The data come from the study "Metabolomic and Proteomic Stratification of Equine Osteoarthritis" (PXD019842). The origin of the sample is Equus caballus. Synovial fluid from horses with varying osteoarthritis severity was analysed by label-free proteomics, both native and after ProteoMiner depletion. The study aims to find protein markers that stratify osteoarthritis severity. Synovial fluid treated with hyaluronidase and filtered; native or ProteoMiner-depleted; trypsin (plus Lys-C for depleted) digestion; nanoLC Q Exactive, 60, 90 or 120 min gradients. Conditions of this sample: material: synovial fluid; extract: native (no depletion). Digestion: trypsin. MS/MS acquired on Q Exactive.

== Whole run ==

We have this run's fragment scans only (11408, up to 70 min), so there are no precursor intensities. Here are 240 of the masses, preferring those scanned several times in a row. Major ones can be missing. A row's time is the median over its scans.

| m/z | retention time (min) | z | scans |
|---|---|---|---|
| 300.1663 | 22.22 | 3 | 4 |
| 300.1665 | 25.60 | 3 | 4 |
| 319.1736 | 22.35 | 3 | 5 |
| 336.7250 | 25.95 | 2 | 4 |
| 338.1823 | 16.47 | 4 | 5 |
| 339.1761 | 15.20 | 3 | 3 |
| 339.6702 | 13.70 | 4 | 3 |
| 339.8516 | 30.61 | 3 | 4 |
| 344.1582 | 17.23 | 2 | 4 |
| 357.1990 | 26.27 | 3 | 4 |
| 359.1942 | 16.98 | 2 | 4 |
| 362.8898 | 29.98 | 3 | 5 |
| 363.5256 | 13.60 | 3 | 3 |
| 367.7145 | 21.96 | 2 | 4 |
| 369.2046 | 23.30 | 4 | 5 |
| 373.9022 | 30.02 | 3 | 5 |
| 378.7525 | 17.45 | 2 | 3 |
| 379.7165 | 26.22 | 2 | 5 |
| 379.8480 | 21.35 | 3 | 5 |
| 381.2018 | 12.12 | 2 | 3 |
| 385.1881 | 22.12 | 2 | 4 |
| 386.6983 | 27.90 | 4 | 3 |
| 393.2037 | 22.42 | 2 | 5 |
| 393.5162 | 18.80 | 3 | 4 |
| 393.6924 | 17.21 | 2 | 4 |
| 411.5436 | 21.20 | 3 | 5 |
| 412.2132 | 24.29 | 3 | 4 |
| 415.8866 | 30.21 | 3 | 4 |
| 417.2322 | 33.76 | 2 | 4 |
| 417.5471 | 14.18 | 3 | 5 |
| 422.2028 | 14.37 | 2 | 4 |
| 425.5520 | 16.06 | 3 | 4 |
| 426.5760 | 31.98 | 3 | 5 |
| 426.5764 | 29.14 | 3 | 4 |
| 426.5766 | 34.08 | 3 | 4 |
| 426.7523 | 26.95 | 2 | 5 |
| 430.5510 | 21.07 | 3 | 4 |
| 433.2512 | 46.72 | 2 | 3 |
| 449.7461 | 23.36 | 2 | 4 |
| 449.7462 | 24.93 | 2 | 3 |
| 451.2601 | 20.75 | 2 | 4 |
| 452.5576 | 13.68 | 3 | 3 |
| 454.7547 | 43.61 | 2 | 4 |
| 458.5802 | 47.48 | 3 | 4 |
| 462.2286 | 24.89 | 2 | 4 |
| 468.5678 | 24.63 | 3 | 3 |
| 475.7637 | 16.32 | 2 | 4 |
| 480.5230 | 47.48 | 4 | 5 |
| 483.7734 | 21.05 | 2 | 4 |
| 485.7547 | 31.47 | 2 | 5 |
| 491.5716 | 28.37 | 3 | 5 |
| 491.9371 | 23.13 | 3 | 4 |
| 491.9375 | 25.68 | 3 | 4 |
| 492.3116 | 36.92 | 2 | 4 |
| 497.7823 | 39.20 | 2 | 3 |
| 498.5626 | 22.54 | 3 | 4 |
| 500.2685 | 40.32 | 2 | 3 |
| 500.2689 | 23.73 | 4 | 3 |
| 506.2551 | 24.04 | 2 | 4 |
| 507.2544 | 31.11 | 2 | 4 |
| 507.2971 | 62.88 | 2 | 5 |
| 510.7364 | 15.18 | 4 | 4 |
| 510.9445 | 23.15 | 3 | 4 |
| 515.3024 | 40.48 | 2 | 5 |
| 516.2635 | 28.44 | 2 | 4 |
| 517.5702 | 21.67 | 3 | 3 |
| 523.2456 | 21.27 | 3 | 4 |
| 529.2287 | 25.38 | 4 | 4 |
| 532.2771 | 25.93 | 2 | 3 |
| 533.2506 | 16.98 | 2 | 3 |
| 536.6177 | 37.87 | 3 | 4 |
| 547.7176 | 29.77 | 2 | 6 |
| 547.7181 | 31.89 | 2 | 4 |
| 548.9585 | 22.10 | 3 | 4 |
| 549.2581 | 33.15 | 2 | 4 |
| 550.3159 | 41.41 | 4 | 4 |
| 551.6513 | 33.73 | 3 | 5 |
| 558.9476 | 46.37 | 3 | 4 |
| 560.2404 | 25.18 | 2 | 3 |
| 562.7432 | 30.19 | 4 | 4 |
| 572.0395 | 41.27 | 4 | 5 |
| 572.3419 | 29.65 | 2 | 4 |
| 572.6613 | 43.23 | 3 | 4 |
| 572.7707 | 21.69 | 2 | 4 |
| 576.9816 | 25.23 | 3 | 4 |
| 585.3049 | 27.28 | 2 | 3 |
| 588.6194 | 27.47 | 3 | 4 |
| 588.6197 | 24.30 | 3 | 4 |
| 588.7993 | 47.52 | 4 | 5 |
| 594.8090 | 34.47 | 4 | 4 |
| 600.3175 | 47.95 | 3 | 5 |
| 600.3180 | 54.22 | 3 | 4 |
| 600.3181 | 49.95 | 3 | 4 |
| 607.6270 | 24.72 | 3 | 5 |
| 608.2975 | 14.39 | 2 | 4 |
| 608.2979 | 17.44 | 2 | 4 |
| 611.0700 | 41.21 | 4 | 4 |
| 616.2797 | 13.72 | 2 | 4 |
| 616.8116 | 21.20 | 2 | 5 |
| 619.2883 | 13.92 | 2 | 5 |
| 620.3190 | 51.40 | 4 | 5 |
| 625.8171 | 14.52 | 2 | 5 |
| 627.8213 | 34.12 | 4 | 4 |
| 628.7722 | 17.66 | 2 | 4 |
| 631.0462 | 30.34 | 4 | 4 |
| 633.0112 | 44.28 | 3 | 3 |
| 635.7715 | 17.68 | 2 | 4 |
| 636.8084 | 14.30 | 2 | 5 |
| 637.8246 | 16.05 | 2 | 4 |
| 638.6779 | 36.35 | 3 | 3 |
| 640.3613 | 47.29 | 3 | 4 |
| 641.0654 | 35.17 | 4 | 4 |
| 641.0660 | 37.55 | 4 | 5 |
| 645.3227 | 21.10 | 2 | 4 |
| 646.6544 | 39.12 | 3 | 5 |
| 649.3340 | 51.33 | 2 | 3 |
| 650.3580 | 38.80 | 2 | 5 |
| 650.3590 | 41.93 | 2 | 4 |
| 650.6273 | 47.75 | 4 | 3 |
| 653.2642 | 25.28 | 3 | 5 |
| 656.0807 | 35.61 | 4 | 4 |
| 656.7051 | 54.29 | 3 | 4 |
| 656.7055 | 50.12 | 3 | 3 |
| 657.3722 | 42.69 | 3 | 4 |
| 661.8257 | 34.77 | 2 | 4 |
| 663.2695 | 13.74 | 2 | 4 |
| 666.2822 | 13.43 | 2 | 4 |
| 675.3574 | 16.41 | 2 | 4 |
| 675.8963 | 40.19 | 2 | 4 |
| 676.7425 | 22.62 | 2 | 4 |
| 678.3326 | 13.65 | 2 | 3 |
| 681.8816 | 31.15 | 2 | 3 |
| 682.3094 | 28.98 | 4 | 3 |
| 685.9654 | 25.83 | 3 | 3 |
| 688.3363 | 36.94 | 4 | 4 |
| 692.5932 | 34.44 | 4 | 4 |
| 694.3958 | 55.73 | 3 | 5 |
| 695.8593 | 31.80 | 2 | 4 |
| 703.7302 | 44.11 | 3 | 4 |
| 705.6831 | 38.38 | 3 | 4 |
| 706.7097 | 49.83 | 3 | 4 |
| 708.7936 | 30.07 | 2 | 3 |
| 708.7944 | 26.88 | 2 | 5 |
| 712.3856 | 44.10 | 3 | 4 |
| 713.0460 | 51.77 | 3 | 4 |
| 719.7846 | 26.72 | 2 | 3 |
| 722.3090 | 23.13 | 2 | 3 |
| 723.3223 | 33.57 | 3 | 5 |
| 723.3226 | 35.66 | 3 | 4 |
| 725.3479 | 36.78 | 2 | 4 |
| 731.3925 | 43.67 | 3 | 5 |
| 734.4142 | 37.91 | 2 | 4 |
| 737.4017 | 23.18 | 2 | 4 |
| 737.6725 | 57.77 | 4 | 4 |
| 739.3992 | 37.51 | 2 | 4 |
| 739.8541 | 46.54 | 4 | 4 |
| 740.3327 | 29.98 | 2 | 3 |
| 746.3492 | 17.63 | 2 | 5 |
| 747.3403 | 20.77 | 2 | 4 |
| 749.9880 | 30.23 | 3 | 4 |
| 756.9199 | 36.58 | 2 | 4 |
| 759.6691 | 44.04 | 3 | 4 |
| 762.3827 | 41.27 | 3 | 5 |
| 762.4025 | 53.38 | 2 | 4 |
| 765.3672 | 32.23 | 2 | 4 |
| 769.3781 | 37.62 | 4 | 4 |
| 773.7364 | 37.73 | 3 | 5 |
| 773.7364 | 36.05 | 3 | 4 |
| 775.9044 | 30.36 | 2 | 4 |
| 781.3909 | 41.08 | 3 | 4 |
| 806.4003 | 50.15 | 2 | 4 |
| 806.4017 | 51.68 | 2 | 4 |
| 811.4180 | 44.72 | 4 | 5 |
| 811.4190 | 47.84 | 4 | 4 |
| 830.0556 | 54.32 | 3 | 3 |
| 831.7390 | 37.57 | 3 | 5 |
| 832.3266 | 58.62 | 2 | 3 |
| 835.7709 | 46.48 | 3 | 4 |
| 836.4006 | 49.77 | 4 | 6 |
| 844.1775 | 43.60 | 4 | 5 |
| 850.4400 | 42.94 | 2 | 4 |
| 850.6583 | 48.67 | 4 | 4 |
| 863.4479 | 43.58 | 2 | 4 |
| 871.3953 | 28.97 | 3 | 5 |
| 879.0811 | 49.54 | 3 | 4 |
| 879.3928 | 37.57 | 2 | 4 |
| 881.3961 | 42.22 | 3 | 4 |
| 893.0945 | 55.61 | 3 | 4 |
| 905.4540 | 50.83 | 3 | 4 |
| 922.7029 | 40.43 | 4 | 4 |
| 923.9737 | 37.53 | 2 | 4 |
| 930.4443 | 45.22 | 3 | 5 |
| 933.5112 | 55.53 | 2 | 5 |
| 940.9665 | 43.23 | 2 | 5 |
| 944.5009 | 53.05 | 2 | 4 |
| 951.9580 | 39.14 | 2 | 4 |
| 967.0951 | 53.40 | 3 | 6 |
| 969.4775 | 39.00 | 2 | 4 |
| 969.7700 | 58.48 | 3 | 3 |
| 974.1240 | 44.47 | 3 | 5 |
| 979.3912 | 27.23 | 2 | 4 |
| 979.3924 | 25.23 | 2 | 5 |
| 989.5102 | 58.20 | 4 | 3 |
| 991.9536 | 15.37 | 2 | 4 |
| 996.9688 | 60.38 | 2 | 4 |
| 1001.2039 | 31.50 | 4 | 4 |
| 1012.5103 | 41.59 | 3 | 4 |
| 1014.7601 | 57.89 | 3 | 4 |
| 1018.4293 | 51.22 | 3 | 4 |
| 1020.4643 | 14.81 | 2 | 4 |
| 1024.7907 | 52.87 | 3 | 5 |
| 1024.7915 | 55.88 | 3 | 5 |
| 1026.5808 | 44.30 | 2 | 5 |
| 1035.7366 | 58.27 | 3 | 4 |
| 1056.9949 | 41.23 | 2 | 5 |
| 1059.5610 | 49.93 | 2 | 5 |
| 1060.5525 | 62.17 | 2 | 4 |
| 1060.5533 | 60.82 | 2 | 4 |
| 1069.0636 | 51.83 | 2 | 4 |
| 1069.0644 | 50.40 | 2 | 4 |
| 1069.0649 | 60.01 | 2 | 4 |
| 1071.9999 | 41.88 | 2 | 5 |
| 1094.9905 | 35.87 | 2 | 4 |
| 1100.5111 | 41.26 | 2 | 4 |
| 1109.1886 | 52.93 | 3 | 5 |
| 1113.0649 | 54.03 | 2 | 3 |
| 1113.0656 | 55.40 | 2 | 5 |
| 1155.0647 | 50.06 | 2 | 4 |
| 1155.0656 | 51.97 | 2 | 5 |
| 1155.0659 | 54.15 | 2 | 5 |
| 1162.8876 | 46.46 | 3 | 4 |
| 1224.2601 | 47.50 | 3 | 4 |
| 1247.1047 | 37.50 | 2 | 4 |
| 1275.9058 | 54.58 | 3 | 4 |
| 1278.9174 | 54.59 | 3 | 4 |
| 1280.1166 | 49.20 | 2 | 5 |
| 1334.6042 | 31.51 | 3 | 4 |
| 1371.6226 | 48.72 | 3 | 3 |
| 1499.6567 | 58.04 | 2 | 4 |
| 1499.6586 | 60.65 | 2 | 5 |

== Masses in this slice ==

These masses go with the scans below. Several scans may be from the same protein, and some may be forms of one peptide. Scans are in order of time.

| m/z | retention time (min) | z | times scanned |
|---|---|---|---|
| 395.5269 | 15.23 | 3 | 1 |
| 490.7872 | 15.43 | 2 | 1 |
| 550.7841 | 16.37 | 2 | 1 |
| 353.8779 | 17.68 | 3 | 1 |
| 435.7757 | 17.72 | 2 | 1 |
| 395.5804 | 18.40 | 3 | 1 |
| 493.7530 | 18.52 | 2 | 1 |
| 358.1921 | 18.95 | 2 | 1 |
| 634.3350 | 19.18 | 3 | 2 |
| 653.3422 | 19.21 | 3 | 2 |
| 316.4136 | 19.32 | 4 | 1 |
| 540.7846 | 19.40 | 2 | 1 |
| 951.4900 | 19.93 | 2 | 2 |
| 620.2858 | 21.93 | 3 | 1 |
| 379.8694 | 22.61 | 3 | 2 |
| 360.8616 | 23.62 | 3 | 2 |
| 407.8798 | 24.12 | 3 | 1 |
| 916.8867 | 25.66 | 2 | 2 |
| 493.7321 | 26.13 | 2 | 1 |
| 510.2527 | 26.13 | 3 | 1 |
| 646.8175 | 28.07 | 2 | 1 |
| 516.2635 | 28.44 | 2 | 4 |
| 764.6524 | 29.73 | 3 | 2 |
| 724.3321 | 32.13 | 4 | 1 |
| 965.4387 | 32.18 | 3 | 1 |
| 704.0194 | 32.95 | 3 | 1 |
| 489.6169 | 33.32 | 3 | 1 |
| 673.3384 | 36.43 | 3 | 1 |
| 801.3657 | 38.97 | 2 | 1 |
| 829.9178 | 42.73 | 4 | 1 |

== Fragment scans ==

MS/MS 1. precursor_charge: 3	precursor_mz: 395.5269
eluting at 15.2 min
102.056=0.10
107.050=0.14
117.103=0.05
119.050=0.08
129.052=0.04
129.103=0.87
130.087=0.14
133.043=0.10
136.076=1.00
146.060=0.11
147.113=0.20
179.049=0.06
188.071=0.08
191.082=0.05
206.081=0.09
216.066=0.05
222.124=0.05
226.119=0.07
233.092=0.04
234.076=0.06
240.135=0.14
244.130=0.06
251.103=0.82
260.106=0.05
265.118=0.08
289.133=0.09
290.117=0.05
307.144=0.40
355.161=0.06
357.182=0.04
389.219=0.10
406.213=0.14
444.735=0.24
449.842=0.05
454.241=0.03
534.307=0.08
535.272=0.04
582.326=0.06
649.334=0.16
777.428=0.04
Top hit: DYEKDKVC(+57.02)K (prob. 0.99)
Protein: Vitamin D-binding protein (GC, F6T0P6)
Explained peaks:
102.056: imm(E)
129.103: y1-H2O
130.087: y1-NH3
133.043: imm(C(cam))
136.076: imm(Y)
147.113: y1
244.130: internal KD
251.103: a2
260.106: b4-NH3++
289.133: y2-H2O
290.117: y2-NH3
307.144: y2
357.182: y8+++
389.219: y6++
406.213: y3
444.735: y7-H2O++
534.307: y4
535.272: y8++
649.334: y5
777.428: y6

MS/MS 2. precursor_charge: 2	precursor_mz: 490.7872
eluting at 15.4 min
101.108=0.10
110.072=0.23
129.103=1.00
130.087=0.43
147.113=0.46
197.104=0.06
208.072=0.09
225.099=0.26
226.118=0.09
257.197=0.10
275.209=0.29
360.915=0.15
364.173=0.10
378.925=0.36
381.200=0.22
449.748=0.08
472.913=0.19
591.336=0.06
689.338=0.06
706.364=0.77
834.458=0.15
Top hit: SHRPLDKK (prob. 0.99)
Protein: Fibrinogen beta chain (FGB, F6PH38)
Explained peaks:
101.108: imm(K)
110.072: imm(H)
129.103: y1-H2O
130.087: y1-NH3
147.113: y1
197.104: a2
225.099: b2
257.197: y2-H2O
275.209: y2
364.173: b3-NH3
381.200: b3
591.336: b5
689.338: b6-NH3
706.364: b6
834.458: b7

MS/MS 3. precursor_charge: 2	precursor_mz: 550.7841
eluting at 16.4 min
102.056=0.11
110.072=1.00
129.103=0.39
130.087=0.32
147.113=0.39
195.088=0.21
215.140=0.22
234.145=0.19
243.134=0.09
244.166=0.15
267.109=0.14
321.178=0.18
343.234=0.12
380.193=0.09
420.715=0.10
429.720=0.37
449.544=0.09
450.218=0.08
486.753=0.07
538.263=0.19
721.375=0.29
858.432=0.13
Top hit: HELM(+15.99)RPSSK (prob. 0.45)
Protein: [histone H3]-lysine(9) N-methyltransferase (EHMT1, A0A9L0S4R7), if the peptide is right
Explained peaks:
102.056: imm(E)
110.072: imm(H)
129.103: y1-H2O
130.087: y1-NH3
147.113: y1
215.140: internal EL-CO
234.145: y2
243.134: internal EL
267.109: b2
321.178: y3
380.193: b3
721.375: y6

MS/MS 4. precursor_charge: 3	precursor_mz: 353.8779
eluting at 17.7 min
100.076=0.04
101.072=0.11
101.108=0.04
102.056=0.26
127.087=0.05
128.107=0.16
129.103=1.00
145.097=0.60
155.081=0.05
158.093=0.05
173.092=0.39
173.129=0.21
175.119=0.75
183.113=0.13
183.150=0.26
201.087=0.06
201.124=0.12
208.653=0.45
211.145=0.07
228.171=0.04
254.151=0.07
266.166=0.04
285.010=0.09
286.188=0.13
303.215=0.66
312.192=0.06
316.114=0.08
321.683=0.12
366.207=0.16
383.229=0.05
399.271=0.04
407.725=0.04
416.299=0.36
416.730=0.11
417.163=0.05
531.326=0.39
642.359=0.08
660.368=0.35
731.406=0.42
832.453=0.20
Top hit: KVTAEDLKR (prob. 0.99)
Protein: Interleukin-1 receptor accessory protein (IL1RAP, F7AWQ9)
Explained peaks:
101.108: a1
102.056: imm(E)
145.097: internal TA-CO
155.081: internal TA-H2O
158.093: y1-NH3
173.092: internal TA
173.129: internal VT-CO
175.119: y1
183.113: internal VT-H2O
201.087: internal AE
201.124: internal VT
208.653: y3++
211.145: b2-NH3
228.171: b2
266.166: y4++
286.188: y2-NH3
303.215: y2
312.192: b3-NH3
316.114: internal AED
321.683: y5-H2O++
366.207: y6++
383.229: b4-NH3
399.271: y3-NH3
407.725: y7-H2O++
416.299: y3
416.730: y7++
417.163: internal TAED
531.326: y4
642.359: y5-H2O
660.368: y5
731.406: y6
832.453: y7

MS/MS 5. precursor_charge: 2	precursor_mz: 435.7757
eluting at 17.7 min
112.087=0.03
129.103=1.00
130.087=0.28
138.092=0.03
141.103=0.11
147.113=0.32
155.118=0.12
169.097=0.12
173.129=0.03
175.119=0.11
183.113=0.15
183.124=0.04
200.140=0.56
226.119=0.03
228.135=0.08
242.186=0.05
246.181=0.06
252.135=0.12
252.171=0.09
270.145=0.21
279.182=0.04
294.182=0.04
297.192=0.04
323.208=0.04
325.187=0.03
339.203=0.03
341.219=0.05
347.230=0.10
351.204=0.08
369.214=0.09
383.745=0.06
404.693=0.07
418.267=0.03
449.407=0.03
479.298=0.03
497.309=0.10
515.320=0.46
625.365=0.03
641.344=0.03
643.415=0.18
Top hit: NLKPATVK (prob. 0.99)
Protein: Pregnancy zone protein (LOC100061763, F6REX3)
Explained peaks:
129.103: y1-H2O
130.087: y1-NH3
141.103: internal PA-CO
147.113: y1
169.097: internal PA
200.140: a2
228.135: b2
242.186: internal LK
246.181: y2
252.135: internal PAT-H2O
270.145: internal PAT
297.192: internal KPA
339.203: b3-NH3
347.230: y3
369.214: internal PATV
418.267: y4
497.309: y5-H2O
515.320: y5
625.365: b6
643.415: y6

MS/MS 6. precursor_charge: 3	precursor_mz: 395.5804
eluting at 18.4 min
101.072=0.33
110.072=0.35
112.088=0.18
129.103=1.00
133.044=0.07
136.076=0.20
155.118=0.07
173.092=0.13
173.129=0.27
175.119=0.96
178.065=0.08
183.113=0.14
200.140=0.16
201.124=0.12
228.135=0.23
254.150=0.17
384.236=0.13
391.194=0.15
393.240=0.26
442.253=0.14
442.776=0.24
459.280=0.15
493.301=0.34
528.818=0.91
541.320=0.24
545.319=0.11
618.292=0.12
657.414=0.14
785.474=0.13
Top hit: KATVQVVAGRR (prob. 0.99)
Protein: Thiol proteinase inhibitor (KNG1, F7C0D9)
Explained peaks:
101.072: imm(Q)
112.088: imm(R-NH3)
173.092: internal AT
173.129: internal TV-CO
175.119: y1
183.113: b2-NH3
200.140: b2
201.124: internal TV
228.135: internal VQ
384.236: internal VAGR
393.240: y7++
442.253: y4-NH3
442.776: y8++
459.280: y4
493.301: y9++
528.818: y10++
541.320: y5-NH3
657.414: y6
785.474: y7

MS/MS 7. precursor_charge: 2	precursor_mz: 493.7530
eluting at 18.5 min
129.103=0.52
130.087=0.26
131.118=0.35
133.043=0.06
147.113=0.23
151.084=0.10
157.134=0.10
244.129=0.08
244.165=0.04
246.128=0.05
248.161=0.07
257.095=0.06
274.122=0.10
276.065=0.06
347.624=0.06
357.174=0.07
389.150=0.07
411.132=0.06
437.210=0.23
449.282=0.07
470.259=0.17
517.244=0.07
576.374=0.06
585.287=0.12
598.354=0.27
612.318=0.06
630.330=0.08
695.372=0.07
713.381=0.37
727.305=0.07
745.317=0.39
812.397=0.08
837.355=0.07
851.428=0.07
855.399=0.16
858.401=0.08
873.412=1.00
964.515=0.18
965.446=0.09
Top hit: unassigned

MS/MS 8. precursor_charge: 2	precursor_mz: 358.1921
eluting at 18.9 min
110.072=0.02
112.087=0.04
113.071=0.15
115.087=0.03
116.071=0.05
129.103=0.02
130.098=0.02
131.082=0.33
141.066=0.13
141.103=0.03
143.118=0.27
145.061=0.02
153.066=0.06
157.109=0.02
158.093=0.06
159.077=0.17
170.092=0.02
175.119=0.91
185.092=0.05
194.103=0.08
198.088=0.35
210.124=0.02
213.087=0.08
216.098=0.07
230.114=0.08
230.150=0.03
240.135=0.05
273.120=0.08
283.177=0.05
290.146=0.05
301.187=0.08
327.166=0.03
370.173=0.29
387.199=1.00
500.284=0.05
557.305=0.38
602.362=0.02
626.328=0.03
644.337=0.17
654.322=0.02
Top hit: ASGIPDR (prob. 0.99)
Protein: a variant or close relative of Immmunoglobulin lambda light chain variable region (IGL, A0A0A1E981)
Explained peaks:
112.087: imm(R-NH3)
131.082: a2
141.066: b2-H2O
145.061: internal SG
157.109: y1-H2O
158.093: y1-NH3
159.077: b2
175.119: y1
185.092: internal PD-CO
198.088: b3-H2O
213.087: internal PD
216.098: b3
273.120: y2-NH3
290.146: y2
370.173: y3-NH3
387.199: y3
500.284: y4
557.305: y5
626.328: y6-H2O
644.337: y6

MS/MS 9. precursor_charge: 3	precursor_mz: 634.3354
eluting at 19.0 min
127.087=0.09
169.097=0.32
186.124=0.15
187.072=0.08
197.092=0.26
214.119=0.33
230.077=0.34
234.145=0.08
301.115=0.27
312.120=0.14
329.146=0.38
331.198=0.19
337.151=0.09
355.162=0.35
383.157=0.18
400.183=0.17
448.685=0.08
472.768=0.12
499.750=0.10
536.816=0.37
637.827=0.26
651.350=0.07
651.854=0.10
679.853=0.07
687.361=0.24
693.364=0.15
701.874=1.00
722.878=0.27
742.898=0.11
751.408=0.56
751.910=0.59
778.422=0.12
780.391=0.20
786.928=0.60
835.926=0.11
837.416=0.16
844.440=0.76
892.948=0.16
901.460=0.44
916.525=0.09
Top hit: VNDAVTNDRVQTTRPSK (prob. 0.99)
Protein: Immmunoglobulin lambda light chain variable region (IGL, A0A0A1E493)
Explained peaks:
186.124: a2
187.072: internal DA
197.092: b2-NH3
214.119: b2
230.077: internal ND
234.145: y2
301.115: internal NDA
312.120: b3-NH3
329.146: b3
331.198: y3
383.157: b4-NH3
400.183: b4
536.816: y9++
651.350: y11++
651.854: y11++ M+1
693.364: y12-NH3++
701.874: y12++
742.898: y13-NH3++
751.408: y13++
751.910: y13++ M+1
786.928: y14++
835.926: y15-NH3++
844.440: y15++
892.948: y16-NH3++
901.460: y16++
916.525: y8

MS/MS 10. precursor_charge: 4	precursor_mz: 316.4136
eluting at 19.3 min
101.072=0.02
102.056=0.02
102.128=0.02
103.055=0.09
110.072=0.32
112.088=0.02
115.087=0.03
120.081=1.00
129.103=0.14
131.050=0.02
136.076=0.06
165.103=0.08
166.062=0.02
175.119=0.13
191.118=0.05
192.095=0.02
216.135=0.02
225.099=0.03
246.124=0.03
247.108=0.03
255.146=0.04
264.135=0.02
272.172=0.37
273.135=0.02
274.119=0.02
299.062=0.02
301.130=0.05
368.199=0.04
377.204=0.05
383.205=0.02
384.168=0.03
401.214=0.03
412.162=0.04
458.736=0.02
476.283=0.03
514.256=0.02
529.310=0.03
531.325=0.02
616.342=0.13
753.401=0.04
Top hit: AFQYHSKEPR (prob. 0.99)
Protein: Plasminogen (PLG, A0A9L0SQ87)
Explained peaks:
101.072: imm(Q)
102.056: imm(E)
110.072: imm(H)
112.088: imm(R-NH3)
120.081: imm(F)
136.076: imm(Y)
175.119: y1
191.118: a2
216.135: internal SK
225.099: internal HS
255.146: y2-NH3
272.172: y2
273.135: internal YH-CO
301.130: internal YH
368.199: y6-H2O++
377.204: y6++
383.205: y3-H2O
401.214: y3
458.736: y7++
514.256: y8-NH3++
529.310: y4
616.342: y5
753.401: y6

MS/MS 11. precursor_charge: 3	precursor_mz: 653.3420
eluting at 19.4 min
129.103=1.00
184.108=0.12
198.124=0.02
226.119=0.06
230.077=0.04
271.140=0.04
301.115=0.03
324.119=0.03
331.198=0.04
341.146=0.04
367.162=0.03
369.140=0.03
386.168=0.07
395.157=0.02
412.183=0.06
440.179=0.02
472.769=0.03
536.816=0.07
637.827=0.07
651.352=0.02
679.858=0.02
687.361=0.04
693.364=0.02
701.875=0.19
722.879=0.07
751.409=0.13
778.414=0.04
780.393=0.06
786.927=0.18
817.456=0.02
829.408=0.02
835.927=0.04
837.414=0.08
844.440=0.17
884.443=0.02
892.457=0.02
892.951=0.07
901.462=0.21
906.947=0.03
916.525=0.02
Relative to scan 9, this peptide measures about 57.02 Da heavier. Shared peaks include that scan's y8, y9++, y11++, y12++, y13++, y14++, y15++ and y16++. Moved by the same mass: scan 9's b2 to 271.140, b3 to 386.168.
Top hit: (+57.02)-VNDAVTNDRVQTTRPSK (prob. 0.80)
Protein: Immmunoglobulin lambda light chain variable region (IGL, A0A0A1E493), if the peptide is right
Explained peaks:
129.103: a1
230.077: internal ND
271.140: b2
301.115: internal NDA
331.198: y3
369.140: b3-NH3
386.168: b3
440.179: b4-NH3
536.816: y9++
651.352: y11++
693.364: y12-NH3++
701.875: y12++
751.409: y13++
778.414: y14-NH3++
786.927: y14++
817.456: y7
835.927: y15-NH3++
844.440: y15++
892.457: y16-H2O++
892.951: y16-NH3++
901.462: y16++
916.525: y8

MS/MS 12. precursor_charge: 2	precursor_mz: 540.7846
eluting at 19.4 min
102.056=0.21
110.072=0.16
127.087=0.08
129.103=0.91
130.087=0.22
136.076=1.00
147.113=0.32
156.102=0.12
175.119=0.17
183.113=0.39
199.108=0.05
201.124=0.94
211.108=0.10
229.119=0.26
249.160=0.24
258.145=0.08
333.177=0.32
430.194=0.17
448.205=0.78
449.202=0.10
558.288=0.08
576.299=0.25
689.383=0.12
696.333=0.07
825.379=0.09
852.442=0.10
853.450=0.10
Top hit: EVYIKN(+0.98)GEK (prob. 0.99)
Protein: Complement factor B (CFB, A0A3Q2IDD2)
Explained peaks:
102.056: a1
129.103: y1-H2O
130.087: y1-NH3
136.076: imm(Y)
147.113: y1
201.124: a2
211.108: b2-H2O
229.119: b2
258.145: y2-H2O
333.177: y3
430.194: y4-H2O
448.205: y4
558.288: y5-H2O
576.299: y5
689.383: y6
852.442: y7
853.450: y7 M+1

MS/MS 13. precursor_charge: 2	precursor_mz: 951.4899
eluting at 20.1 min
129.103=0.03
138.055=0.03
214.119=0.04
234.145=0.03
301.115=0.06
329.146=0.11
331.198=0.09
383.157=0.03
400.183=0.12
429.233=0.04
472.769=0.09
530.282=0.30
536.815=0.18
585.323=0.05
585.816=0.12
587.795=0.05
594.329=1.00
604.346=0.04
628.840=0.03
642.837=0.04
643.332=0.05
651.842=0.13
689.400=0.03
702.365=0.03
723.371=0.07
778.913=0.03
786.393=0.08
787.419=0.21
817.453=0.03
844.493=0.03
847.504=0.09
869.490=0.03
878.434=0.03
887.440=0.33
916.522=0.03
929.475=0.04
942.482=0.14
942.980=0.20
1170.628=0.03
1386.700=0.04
Against scan 9, the neutral mass is about 0.98 Da heavier. The peaks in common include scan 9's b2, b3, b4, y2, y3, y8 and y9++. Shifted by that mass, divided by the ion's charge: scan 9's y11++ to 651.842, y12++ to 702.365, y14++ to 787.419.
Top hit: VNDAVTN(+0.98)DRVQTTRPSK (prob. 0.99)
Protein: Immmunoglobulin lambda light chain variable region (IGL, A0A0A1E493)
Explained peaks:
129.103: y1-H2O
214.119: b2
234.145: y2
301.115: internal NDA
329.146: b3
331.198: y3
383.157: b4-NH3
400.183: b4
536.815: y9++
585.323: y10-H2O++
585.816: y10-NH3++
594.329: y10++
642.837: y11-H2O++
643.332: y11-NH3++
651.842: y11++
689.400: y6
702.365: y12++
778.913: y14-NH3++
786.393: b14++
787.419: y14++
817.453: y7
878.434: b16++
916.522: y8
942.482: precursor-H2O++
942.980: precursor-NH3++
1170.628: y10-NH3
1386.700: y12-NH3

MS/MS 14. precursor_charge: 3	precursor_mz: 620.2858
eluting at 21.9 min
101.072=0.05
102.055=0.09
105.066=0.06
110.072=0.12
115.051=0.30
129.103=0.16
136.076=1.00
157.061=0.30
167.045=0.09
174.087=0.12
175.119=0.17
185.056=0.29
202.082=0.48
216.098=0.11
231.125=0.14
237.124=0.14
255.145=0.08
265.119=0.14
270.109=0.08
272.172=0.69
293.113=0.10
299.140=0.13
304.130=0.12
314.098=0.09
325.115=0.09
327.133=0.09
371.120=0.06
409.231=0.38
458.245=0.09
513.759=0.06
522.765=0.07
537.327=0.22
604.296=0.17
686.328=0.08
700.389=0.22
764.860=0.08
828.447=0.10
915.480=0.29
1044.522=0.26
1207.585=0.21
Top hit: SNEGTYYESQYKHPR (prob. 0.99)
Protein: Ceruloplasmin (CP, F6PQ46)
Explained peaks:
101.072: imm(Q)
102.055: imm(E)
110.072: imm(H)
136.076: imm(Y)
174.087: a2
175.119: y1
185.056: b2-NH3
202.082: b2
216.098: internal SQ
237.124: internal TY-CO
255.145: y2-NH3
265.119: internal TY
272.172: y2
293.113: internal YE
299.140: internal YY-CO
314.098: b3-NH3
327.133: internal YY
371.120: b4-NH3
409.231: y3
458.245: y7++
513.759: y8-H2O++
522.765: y8++
537.327: y4
604.296: y9++
700.389: y5
764.860: y12++
828.447: y6
915.480: y7
1044.522: y8
1207.585: y9

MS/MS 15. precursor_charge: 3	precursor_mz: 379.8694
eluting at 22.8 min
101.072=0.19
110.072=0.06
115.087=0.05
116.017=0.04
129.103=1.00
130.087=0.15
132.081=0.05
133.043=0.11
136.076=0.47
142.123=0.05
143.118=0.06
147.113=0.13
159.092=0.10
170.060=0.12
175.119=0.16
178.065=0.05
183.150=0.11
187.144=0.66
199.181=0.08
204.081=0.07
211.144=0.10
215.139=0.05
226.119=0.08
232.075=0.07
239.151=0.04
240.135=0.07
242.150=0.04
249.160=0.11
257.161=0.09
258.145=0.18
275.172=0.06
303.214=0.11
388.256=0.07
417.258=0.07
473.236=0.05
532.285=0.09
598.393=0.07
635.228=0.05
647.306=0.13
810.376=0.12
Top hit: TLIYGDD(+57.02)KR (prob. 0.35); TLIYGD(+57.02)DKR (prob. 0.35)
Protein: Immmunoglobulin lambda light chain variable region (IGL, A0A0A1E981) (or a close relative), if the peptide is right
Explained peaks (first sequence):
136.076: imm(Y)
175.119: y1
187.144: a2
215.139: b2
303.214: y2
473.236: b8-H2O++
647.306: y5
810.376: y6

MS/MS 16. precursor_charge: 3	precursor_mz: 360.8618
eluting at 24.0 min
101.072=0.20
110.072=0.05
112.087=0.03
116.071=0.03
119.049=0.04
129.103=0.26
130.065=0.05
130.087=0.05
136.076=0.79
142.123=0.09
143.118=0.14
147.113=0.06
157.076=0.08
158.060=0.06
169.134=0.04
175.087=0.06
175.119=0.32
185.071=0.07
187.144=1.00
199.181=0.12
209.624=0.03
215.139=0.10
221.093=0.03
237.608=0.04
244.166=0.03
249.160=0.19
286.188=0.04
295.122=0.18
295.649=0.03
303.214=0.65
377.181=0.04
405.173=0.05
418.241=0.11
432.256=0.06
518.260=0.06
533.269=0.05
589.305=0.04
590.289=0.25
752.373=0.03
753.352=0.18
Top hit: TLIYGDDKR (prob. 0.99)
Protein: Immmunoglobulin lambda light chain variable region (IGL, A0A0A1E981) (or a close relative)
Explained peaks:
112.087: imm(R-NH3)
136.076: imm(Y)
175.119: y1
187.144: a2
209.624: y3++
215.139: b2
221.093: internal YG
286.188: y2-NH3
295.649: y5++
303.214: y2
377.181: y6++
418.241: y3
533.269: y4
590.289: y5
753.352: y6

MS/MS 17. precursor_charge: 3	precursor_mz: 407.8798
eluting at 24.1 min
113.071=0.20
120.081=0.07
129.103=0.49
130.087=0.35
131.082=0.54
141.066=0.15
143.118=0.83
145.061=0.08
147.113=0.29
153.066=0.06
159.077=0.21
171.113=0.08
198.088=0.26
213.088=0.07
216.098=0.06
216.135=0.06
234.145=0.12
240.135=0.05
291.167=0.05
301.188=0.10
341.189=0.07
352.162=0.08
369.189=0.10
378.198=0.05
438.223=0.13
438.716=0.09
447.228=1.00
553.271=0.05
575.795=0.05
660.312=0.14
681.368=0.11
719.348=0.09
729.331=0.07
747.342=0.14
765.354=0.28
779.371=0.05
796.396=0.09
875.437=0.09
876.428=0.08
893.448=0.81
Relative to scan 8, the neutral mass is about 506.25 Da heavier. The peaks in common include that scan's b2 and b3. Shifted by that mass: scan 8's y1 to 681.368 (y6 here), y2 to 796.396 (y7 here), y3 to 893.448 (y8 here).
Top hit: ASGIPDRFSGSK (prob. 0.99)
Protein: a variant or close relative of Immmunoglobulin lambda light chain variable region (IGL, A0A0A1E981)
Explained peaks:
120.081: imm(F)
129.103: y1-H2O
130.087: y1-NH3
131.082: a2
141.066: b2-H2O
143.118: internal GI-CO
145.061: internal SG
147.113: y1
159.077: b2
171.113: internal GI
198.088: b3-H2O
213.088: internal PD
216.098: b3
216.135: y2-H2O
234.145: y2
291.167: y3
341.189: y6++
369.189: internal PDR
378.198: y4
438.223: y8-H2O++
438.716: y8-NH3++
447.228: y8++
575.795: y11++
660.312: internal PDRFSG
681.368: y6
779.371: y7-NH3
796.396: y7
875.437: y8-H2O
876.428: y8-NH3
893.448: y8

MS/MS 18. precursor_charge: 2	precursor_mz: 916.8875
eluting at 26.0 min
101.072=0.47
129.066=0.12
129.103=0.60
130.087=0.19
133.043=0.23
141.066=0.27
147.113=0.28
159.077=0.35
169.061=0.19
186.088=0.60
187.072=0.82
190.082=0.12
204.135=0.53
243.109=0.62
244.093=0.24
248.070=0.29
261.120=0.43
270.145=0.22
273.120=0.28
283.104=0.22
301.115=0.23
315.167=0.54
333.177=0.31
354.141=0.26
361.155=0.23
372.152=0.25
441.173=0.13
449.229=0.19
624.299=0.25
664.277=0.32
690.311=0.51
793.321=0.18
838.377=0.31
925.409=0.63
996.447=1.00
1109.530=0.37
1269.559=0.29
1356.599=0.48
Top hit: no reliable match

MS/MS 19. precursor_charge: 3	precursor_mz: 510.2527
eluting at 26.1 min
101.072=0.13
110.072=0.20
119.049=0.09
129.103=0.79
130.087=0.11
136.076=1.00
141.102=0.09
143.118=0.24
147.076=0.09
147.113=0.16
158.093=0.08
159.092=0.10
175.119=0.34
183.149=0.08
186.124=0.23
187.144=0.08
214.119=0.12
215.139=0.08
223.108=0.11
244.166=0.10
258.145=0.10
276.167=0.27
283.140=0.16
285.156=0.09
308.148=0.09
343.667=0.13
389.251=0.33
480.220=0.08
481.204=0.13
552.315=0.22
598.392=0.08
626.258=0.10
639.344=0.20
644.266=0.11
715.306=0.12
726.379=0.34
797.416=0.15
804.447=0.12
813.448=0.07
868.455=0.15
Top hit: (-17.03)-QSNGKYAASSYLTR (prob. 0.99)
Protein: Immmunoglobulin lambda light chain variable region (IGL, A0A0A1E6K4)
Explained peaks:
101.072: imm(Q)
136.076: imm(Y)
158.093: y1-NH3
175.119: y1
186.124: y3-H2O++
187.144: internal LT-CO
215.139: internal LT
276.167: y2
389.251: y3
480.220: b5-H2O
481.204: b5-NH3
552.315: y4
639.344: y5
644.266: b6-NH3
715.306: b7-NH3
726.379: y6
797.416: y7
868.455: y8

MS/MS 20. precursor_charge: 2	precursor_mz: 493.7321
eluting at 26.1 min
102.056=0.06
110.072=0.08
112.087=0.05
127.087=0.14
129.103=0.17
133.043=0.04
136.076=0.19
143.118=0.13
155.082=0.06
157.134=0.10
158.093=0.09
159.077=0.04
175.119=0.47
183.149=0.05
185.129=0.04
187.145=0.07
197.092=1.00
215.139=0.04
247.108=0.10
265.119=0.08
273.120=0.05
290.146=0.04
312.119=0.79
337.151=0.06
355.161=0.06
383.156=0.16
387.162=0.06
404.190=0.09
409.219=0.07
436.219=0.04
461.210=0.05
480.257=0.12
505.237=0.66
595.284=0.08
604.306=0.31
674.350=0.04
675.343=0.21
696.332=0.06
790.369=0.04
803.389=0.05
Top hit: VN(-17.03)DAVTNDR (prob. 0.75)
Protein: Immmunoglobulin lambda light chain variable region (IGL, A0A0A1E493), if the peptide is right
Explained peaks:
112.087: imm(R-NH3)
158.093: y1-NH3
175.119: y1
197.092: b2
273.120: y2-NH3
290.146: y2
312.119: b3
355.161: a4
383.156: b4
387.162: y3-NH3
404.190: y3
505.237: y4
604.306: y5
675.343: y6
790.369: y7

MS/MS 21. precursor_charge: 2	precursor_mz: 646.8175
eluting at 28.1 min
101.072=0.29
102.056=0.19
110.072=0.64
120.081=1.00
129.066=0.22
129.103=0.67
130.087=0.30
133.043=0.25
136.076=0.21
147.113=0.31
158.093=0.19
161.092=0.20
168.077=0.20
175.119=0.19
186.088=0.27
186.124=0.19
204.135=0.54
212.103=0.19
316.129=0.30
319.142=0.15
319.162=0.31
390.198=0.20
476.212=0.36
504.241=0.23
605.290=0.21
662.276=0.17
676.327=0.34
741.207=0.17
Top hit: QGFGNIATNADGK (prob. 0.99)
Protein: Fibrinogen beta chain (FGB, F6PH38)
Explained peaks:
101.072: a1
120.081: imm(F)
129.103: y1-H2O
130.087: y1-NH3
147.113: y1
158.093: a2
168.077: b2-H2O
186.088: b2
186.124: y2-H2O
204.135: y2
316.129: b3-NH3
319.142: internal FGN
319.162: y3
390.198: y4
504.241: y5
605.290: y6
676.327: y7

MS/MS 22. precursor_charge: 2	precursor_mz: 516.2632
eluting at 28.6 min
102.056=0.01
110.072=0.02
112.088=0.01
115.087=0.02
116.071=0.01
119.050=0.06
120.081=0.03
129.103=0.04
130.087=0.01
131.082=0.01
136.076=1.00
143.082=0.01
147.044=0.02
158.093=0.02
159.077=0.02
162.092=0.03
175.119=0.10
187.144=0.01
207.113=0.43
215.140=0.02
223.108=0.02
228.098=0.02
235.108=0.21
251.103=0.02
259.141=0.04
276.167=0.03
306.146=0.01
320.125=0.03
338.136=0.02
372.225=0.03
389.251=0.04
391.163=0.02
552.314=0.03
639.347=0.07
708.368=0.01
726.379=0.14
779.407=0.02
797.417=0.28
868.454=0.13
Against scan 19, this peptide measures about 497.22 Da lighter. The peaks in common include that scan's y1, y2, y3, y4, y5, y6, y7 and y8.
Top hit: YAASSYLTR (prob. 0.99)
Protein: Immmunoglobulin lambda light chain variable region (IGL, A0A0A1E6K4)
Explained peaks:
112.088: imm(R-NH3)
115.087: internal AA-CO
131.082: internal AS-CO
136.076: imm(Y)
143.082: internal AA
158.093: y1-NH3
159.077: internal AS
175.119: y1
187.144: internal LT-CO
207.113: a2
215.140: internal LT
223.108: internal SY-CO
235.108: b2
251.103: internal SY
259.141: y2-NH3
276.167: y2
306.146: b3
320.125: internal SSY-H2O
338.136: internal SSY
372.225: y3-NH3
389.251: y3
552.314: y4
639.347: y5
708.368: y6-H2O
726.379: y6
779.407: y7-H2O
797.417: y7
868.454: y8

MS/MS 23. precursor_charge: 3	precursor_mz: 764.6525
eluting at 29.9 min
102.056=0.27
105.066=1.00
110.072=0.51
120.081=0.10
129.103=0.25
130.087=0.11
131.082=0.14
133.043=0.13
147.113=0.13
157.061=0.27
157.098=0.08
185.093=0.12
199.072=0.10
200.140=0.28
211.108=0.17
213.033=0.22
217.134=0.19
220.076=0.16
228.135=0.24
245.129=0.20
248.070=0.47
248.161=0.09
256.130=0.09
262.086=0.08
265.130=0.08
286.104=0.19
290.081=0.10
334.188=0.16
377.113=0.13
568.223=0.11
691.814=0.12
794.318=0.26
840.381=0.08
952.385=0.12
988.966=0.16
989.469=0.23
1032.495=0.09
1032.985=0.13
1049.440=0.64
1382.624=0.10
Top hit: SC(+57.02)ESDSPFPVHPGTPEC(+57.02)C(+57.02)TK (prob. 0.90)
Protein: Vitamin D-binding protein (GC, F6T0P6)
Explained peaks:
102.056: imm(E)
110.072: imm(H)
120.081: imm(F)
129.103: y1-H2O
130.087: y1-NH3
133.043: imm(C(cam))
147.113: y1
220.076: a2
248.070: b2
248.161: y2
256.130: internal PGT
334.188: internal PVH
377.113: b3
568.223: y4
691.814: y12++
794.318: y6
952.385: y8
1049.440: y9
1382.624: y12

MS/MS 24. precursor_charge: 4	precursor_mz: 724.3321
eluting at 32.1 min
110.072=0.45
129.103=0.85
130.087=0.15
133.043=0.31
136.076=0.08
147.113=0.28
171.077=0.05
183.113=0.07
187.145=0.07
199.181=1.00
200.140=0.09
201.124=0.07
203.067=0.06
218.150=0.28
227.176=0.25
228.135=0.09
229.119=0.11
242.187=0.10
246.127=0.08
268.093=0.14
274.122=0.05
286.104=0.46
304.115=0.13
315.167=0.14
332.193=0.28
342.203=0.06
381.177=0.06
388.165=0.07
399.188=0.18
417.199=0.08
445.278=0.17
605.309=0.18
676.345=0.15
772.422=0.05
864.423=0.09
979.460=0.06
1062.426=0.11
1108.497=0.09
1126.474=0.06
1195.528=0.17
Top hit: ILDSTLKNLDEC(+57.02)C(+57.02)HSEDSTAC(+57.02)LNAK (prob. 0.99)
Protein: Vitamin D-binding protein (GC, F6T0P6)
Explained peaks:
110.072: imm(H)
129.103: y1-H2O
130.087: y1-NH3
133.043: imm(C(cam))
147.113: y1
199.181: a2
200.140: y2-H2O
201.124: y2-NH3
203.067: internal DS
218.150: y2
227.176: b2
228.135: internal NL
229.119: internal LD
242.187: internal LK
246.127: internal C(+57.02)L-CO
274.122: internal C(+57.02)L
286.104: internal DST-H2O
304.115: internal DST
315.167: y3-NH3
332.193: y3
342.203: b3
388.165: internal C(+57.02)LN
417.199: internal LDST
445.278: y4
605.309: y5
676.345: y6
864.423: y8
979.460: y9
1062.426: y18++
1108.497: y10
1126.474: y19++
1195.528: y11

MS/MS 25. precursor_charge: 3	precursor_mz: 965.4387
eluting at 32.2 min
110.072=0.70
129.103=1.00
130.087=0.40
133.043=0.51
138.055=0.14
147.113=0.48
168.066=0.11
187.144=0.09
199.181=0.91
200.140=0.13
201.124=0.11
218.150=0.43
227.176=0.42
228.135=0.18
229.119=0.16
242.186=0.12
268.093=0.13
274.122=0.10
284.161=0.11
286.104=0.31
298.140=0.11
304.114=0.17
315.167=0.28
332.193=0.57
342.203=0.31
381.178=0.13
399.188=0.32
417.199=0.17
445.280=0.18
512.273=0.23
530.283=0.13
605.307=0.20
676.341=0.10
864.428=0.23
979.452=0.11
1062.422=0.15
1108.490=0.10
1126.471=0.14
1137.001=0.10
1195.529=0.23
The same neutral mass as scan 24, at another charge and at about the same time. Recurring here: scan 24's y5, y6, y8, y9, y10, y11, y18++ and y19++.
Top hit: ILDSTLKNLDEC(+57.02)C(+57.02)HSEDSTAC(+57.02)LNAK (prob. 0.99)
Protein: Vitamin D-binding protein (GC, F6T0P6)
Explained peaks:
110.072: imm(H)
129.103: y1-H2O
130.087: y1-NH3
133.043: imm(C(cam))
147.113: y1
199.181: a2
200.140: y2-H2O
201.124: y2-NH3
218.150: y2
227.176: b2
228.135: internal NL
229.119: internal LD
242.186: internal LK
274.122: internal C(+57.02)L
286.104: internal DST-H2O
304.114: internal DST
315.167: y3-NH3
332.193: y3
342.203: b3
417.199: internal LDST
445.280: y4
512.273: b5-H2O
530.283: b5
605.307: y5
676.341: y6
864.428: y8
979.452: y9
1062.422: y18++
1108.490: y10
1126.471: y19++
1195.529: y11

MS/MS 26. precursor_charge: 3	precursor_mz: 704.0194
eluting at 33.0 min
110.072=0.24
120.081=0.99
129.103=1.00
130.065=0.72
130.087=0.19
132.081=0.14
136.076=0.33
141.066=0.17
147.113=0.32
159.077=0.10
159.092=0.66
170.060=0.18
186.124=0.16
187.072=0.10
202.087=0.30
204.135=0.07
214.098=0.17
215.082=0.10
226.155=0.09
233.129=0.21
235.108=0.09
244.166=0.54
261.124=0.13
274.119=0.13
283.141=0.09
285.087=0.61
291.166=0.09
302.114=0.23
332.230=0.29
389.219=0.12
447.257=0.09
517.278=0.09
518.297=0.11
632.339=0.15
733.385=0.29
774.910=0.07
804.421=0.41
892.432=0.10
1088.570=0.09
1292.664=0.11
Top hit: WDPYKQGFGNIATNADGKK (prob. 0.99)
Protein: Fibrinogen beta chain (FGB, F6PH38)
Explained peaks:
120.081: imm(F)
129.103: y1-H2O
130.087: y1-NH3
136.076: imm(Y)
147.113: y1
159.077: internal AD-CO
159.092: imm(W)
186.124: internal GK
187.072: internal AD
233.129: internal PY-CO
261.124: internal PY
274.119: a2
302.114: b2
332.230: y3
389.219: internal PYK
447.257: y4
517.278: internal PYKQ
518.297: y5
632.339: y6
733.385: y7
774.910: y15++
804.421: y8
1088.570: y11
1292.664: y13

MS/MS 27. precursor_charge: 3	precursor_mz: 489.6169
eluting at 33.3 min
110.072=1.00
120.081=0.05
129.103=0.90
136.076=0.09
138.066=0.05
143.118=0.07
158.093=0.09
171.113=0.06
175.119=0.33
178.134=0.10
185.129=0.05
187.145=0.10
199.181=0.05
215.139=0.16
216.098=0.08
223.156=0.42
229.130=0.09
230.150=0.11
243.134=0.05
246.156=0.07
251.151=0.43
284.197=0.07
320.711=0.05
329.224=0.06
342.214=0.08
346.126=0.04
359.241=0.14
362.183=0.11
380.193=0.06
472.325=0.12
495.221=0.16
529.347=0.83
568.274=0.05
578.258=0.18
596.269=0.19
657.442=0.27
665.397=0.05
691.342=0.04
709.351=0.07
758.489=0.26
Top hit: HLEDTLTKGILAR (prob. 0.99)
Protein: Alpha-1-antiproteinase 2 (P38029)
Explained peaks:
110.072: imm(H)
143.118: internal GI-CO
158.093: y1-NH3
171.113: internal GI
175.119: y1
185.129: internal LA
187.145: internal TL-CO
215.139: internal TL
223.156: a2
229.130: y2-NH3
230.150: internal TK
243.134: internal LE
246.156: y2
251.151: b2
284.197: internal GIL
320.711: y6-NH3++
329.224: y6++
342.214: y3-NH3
346.126: internal EDT
359.241: y3
362.183: b3-H2O
380.193: b3
472.325: y4
495.221: b4
529.347: y5
568.274: a5
578.258: b5-H2O
596.269: b5
657.442: y6
665.397: y12++
691.342: b6-H2O
709.351: b6
758.489: y7

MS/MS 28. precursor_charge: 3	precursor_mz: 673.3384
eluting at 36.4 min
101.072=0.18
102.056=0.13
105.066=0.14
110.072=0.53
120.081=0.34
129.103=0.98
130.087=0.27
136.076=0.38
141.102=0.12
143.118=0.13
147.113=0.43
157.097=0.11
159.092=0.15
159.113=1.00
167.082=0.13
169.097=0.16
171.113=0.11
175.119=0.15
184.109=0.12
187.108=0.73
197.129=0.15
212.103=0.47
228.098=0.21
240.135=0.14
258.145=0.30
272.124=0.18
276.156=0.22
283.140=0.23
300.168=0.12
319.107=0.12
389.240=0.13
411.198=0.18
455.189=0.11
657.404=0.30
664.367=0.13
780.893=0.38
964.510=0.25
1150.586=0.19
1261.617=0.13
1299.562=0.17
Top hit: VSVGDPNAQWGKDFQIEK (prob. 0.90)
Protein: Complement C2 (C2, A0A3Q2IDE0)
Explained peaks:
101.072: imm(Q)
102.056: imm(E)
120.081: imm(F)
129.103: y1-H2O
130.087: y1-NH3
147.113: y1
157.097: internal VG
159.092: imm(W)
159.113: a2
169.097: b2-H2O
184.109: internal PN-CO
187.108: b2
212.103: internal PN
258.145: y2-H2O
272.124: internal VGD
276.156: y2
283.140: internal PNA
389.240: y3
411.198: internal PNAQ
664.367: y5
780.893: y13++
964.510: y8
1150.586: y9
1261.617: y10-NH3

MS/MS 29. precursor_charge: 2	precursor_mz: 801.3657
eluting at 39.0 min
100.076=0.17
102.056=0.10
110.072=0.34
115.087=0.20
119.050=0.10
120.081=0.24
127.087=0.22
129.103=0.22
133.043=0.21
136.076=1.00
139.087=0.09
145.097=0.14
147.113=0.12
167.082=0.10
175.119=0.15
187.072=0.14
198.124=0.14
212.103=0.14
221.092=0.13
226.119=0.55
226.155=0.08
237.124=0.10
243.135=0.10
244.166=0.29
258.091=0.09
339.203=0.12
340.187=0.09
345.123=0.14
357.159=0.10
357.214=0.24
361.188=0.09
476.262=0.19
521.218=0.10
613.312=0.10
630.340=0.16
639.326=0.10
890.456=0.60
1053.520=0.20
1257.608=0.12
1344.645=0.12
Top hit: C(+57.02)PSGFYPYPMQVR (prob. 0.99)
Protein: Complement factor B (CFB, A0A3Q2IDD2)
Explained peaks:
120.081: imm(F)
133.043: a1
136.076: imm(Y)
175.119: y1
258.091: b2
345.123: b3
357.159: internal PMQ
613.312: y5-NH3
630.340: y5
890.456: y7
1053.520: y8
1257.608: y10
1344.645: y11

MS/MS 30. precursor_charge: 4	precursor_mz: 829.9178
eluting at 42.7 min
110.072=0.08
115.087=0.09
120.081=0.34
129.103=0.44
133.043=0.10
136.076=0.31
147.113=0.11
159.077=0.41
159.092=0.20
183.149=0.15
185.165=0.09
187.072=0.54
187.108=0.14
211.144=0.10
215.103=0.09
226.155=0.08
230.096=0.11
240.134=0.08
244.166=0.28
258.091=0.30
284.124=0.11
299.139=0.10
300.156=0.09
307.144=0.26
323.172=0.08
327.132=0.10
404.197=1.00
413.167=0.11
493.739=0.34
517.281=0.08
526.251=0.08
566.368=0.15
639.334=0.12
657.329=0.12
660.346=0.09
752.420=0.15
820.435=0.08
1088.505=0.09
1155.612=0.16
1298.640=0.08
Top hit: DALPPQIHSPNDLVDYEKEPGEELLIPC(+57.02)K (prob. 0.90)
Protein: Interleukin-1 receptor accessory protein (IL1RAP, F7AWQ9)
Explained peaks:
110.072: imm(H)
129.103: y1-H2O
133.043: imm(C(cam))
136.076: imm(Y)
147.113: y1
159.077: a2
183.149: internal LP-CO
187.072: b2
187.108: internal VD-CO
211.144: internal LP
215.103: internal VD
230.096: internal PC(+57.02)-CO
258.091: internal PC(+57.02)
284.124: internal EPG
300.156: b3
307.144: y2
323.172: internal PPQ
327.132: internal PND
404.197: y3
413.167: internal EPGE
517.281: y4
526.251: internal PGEEL
639.334: internal PGEELL
660.346: internal PPQIHS
1155.612: y10

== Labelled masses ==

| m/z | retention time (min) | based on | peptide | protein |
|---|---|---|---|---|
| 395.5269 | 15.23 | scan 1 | DYEKDKVC(+57.02)K | Vitamin D-binding protein (F6T0P6) |
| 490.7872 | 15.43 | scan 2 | SHRPLDKK | FGB |
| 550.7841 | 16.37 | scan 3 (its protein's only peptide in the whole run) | HELM(+15.99)RPSSK (only a guess) | EHMT1, if the peptide is right (rests on one peptide) |
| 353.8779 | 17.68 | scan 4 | KVTAEDLKR | IL1RAP |
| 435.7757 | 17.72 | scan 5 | NLKPATVK | Pregnancy zone protein (F6REX3) |
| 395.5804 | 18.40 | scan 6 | KATVQVVAGRR | KNG1 |
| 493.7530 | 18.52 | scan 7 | unlabelled | - |
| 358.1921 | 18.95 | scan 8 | ASGIPDR | a variant or close relative of IGL |
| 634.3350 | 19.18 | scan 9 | VNDAVTNDRVQTTRPSK | IGL |
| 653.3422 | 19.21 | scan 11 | (+57.02)-VNDAVTNDRVQTTRPSK (uncertain) | IGL, if the peptide is right |
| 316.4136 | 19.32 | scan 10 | AFQYHSKEPR | PLG |
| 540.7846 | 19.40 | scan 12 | EVYIKN(+0.98)GEK | CFB |
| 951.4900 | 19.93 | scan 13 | VNDAVTN(+0.98)DRVQTTRPSK | IGL |
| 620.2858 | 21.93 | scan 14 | SNEGTYYESQYKHPR | Ceruloplasmin (F6PQ46) |
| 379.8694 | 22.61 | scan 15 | TLIYGDD(+57.02)KR (only a guess) | IGL (or a close relative), if the peptide is right |
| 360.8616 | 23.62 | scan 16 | TLIYGDDKR | IGL (or a close relative) |
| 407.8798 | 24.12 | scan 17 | ASGIPDRFSGSK | a variant or close relative of IGL |
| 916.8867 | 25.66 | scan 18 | unlabelled | - |
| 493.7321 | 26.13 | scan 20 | VN(-17.03)DAVTNDR (uncertain) | IGL, if the peptide is right |
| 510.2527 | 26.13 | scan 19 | (-17.03)-QSNGKYAASSYLTR | IGL |
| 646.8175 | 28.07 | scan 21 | QGFGNIATNADGK | FGB |
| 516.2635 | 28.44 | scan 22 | YAASSYLTR | IGL |
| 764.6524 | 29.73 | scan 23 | SC(+57.02)ESDSPFPVHPGTPEC(+57.02)C(+57.02)TK | Vitamin D-binding protein (F6T0P6) |
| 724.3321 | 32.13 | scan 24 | ILDSTLKNLDEC(+57.02)C(+57.02)HSEDSTAC(+57.02)LNAK | Vitamin D-binding protein (F6T0P6) |
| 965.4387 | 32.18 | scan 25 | ILDSTLKNLDEC(+57.02)C(+57.02)HSEDSTAC(+57.02)LNAK | Vitamin D-binding protein (F6T0P6) |
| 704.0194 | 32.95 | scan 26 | WDPYKQGFGNIATNADGKK | FGB |
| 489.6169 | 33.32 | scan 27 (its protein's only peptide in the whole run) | HLEDTLTKGILAR | Alpha-1-antiproteinase 2 (P38029) (rests on one peptide) |
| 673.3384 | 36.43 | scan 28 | VSVGDPNAQWGKDFQIEK | Complement C2 (A0A3Q2IDE0) |
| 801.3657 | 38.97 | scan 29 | C(+57.02)PSGFYPYPMQVR | CFB |
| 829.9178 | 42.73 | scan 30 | DALPPQIHSPNDLVDYEKEPGEELLIPC(+57.02)K | IL1RAP |

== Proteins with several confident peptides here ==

- Scans 1, 23, 24 and 25: 3 peptides of Vitamin D-binding protein (GC, F6T0P6). These scans cover residues 36-44, 109-128 and 378-402 of its 488 residues.
- Scans 2, 21 and 26: 3 peptides of Fibrinogen beta chain (FGB, F6PH38). These scans cover residues 49-56 and 300-318 of its 495 residues.
- Scans 4 and 30: 2 peptides of Interleukin-1 receptor accessory protein (IL1RAP, F7AWQ9). These scans cover residues 256-284 and 337-345 of its 704 residues.
- Scans 8, 16 and 17: 3 peptides of Immmunoglobulin lambda light chain variable region (IGL, A0A0A1E981) or of its close relatives. Scan 15 may belong here too.
- Scans 12 and 29: 2 peptides of Complement factor B (CFB, A0A3Q2IDD2). These scans cover residues 62-74 and 648-656 of its 768 residues.
- Scans 19 and 22: 2 peptides of Immmunoglobulin lambda light chain variable region (IGL, A0A0A1E6K4). These scans cover residues 191-204 of its 225 residues.